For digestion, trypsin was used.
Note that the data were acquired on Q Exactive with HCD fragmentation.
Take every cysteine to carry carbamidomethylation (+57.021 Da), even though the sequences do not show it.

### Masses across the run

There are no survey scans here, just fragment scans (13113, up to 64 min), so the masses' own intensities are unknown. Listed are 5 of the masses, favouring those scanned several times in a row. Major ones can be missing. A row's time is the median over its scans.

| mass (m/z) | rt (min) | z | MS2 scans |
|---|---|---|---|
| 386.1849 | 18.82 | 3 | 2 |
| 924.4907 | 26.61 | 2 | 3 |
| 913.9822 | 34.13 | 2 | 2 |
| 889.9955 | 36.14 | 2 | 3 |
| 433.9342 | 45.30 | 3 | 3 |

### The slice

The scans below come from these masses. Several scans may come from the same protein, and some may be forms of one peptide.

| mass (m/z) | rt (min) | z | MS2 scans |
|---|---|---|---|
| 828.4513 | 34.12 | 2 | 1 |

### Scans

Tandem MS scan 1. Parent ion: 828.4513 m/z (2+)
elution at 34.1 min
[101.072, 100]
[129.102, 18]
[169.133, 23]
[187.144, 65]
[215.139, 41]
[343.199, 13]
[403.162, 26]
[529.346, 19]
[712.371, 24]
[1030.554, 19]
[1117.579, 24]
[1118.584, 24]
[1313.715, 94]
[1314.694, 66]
Possible peptides: no confident match

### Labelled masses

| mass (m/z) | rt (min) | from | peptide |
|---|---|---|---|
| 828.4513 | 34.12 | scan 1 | unlabelled |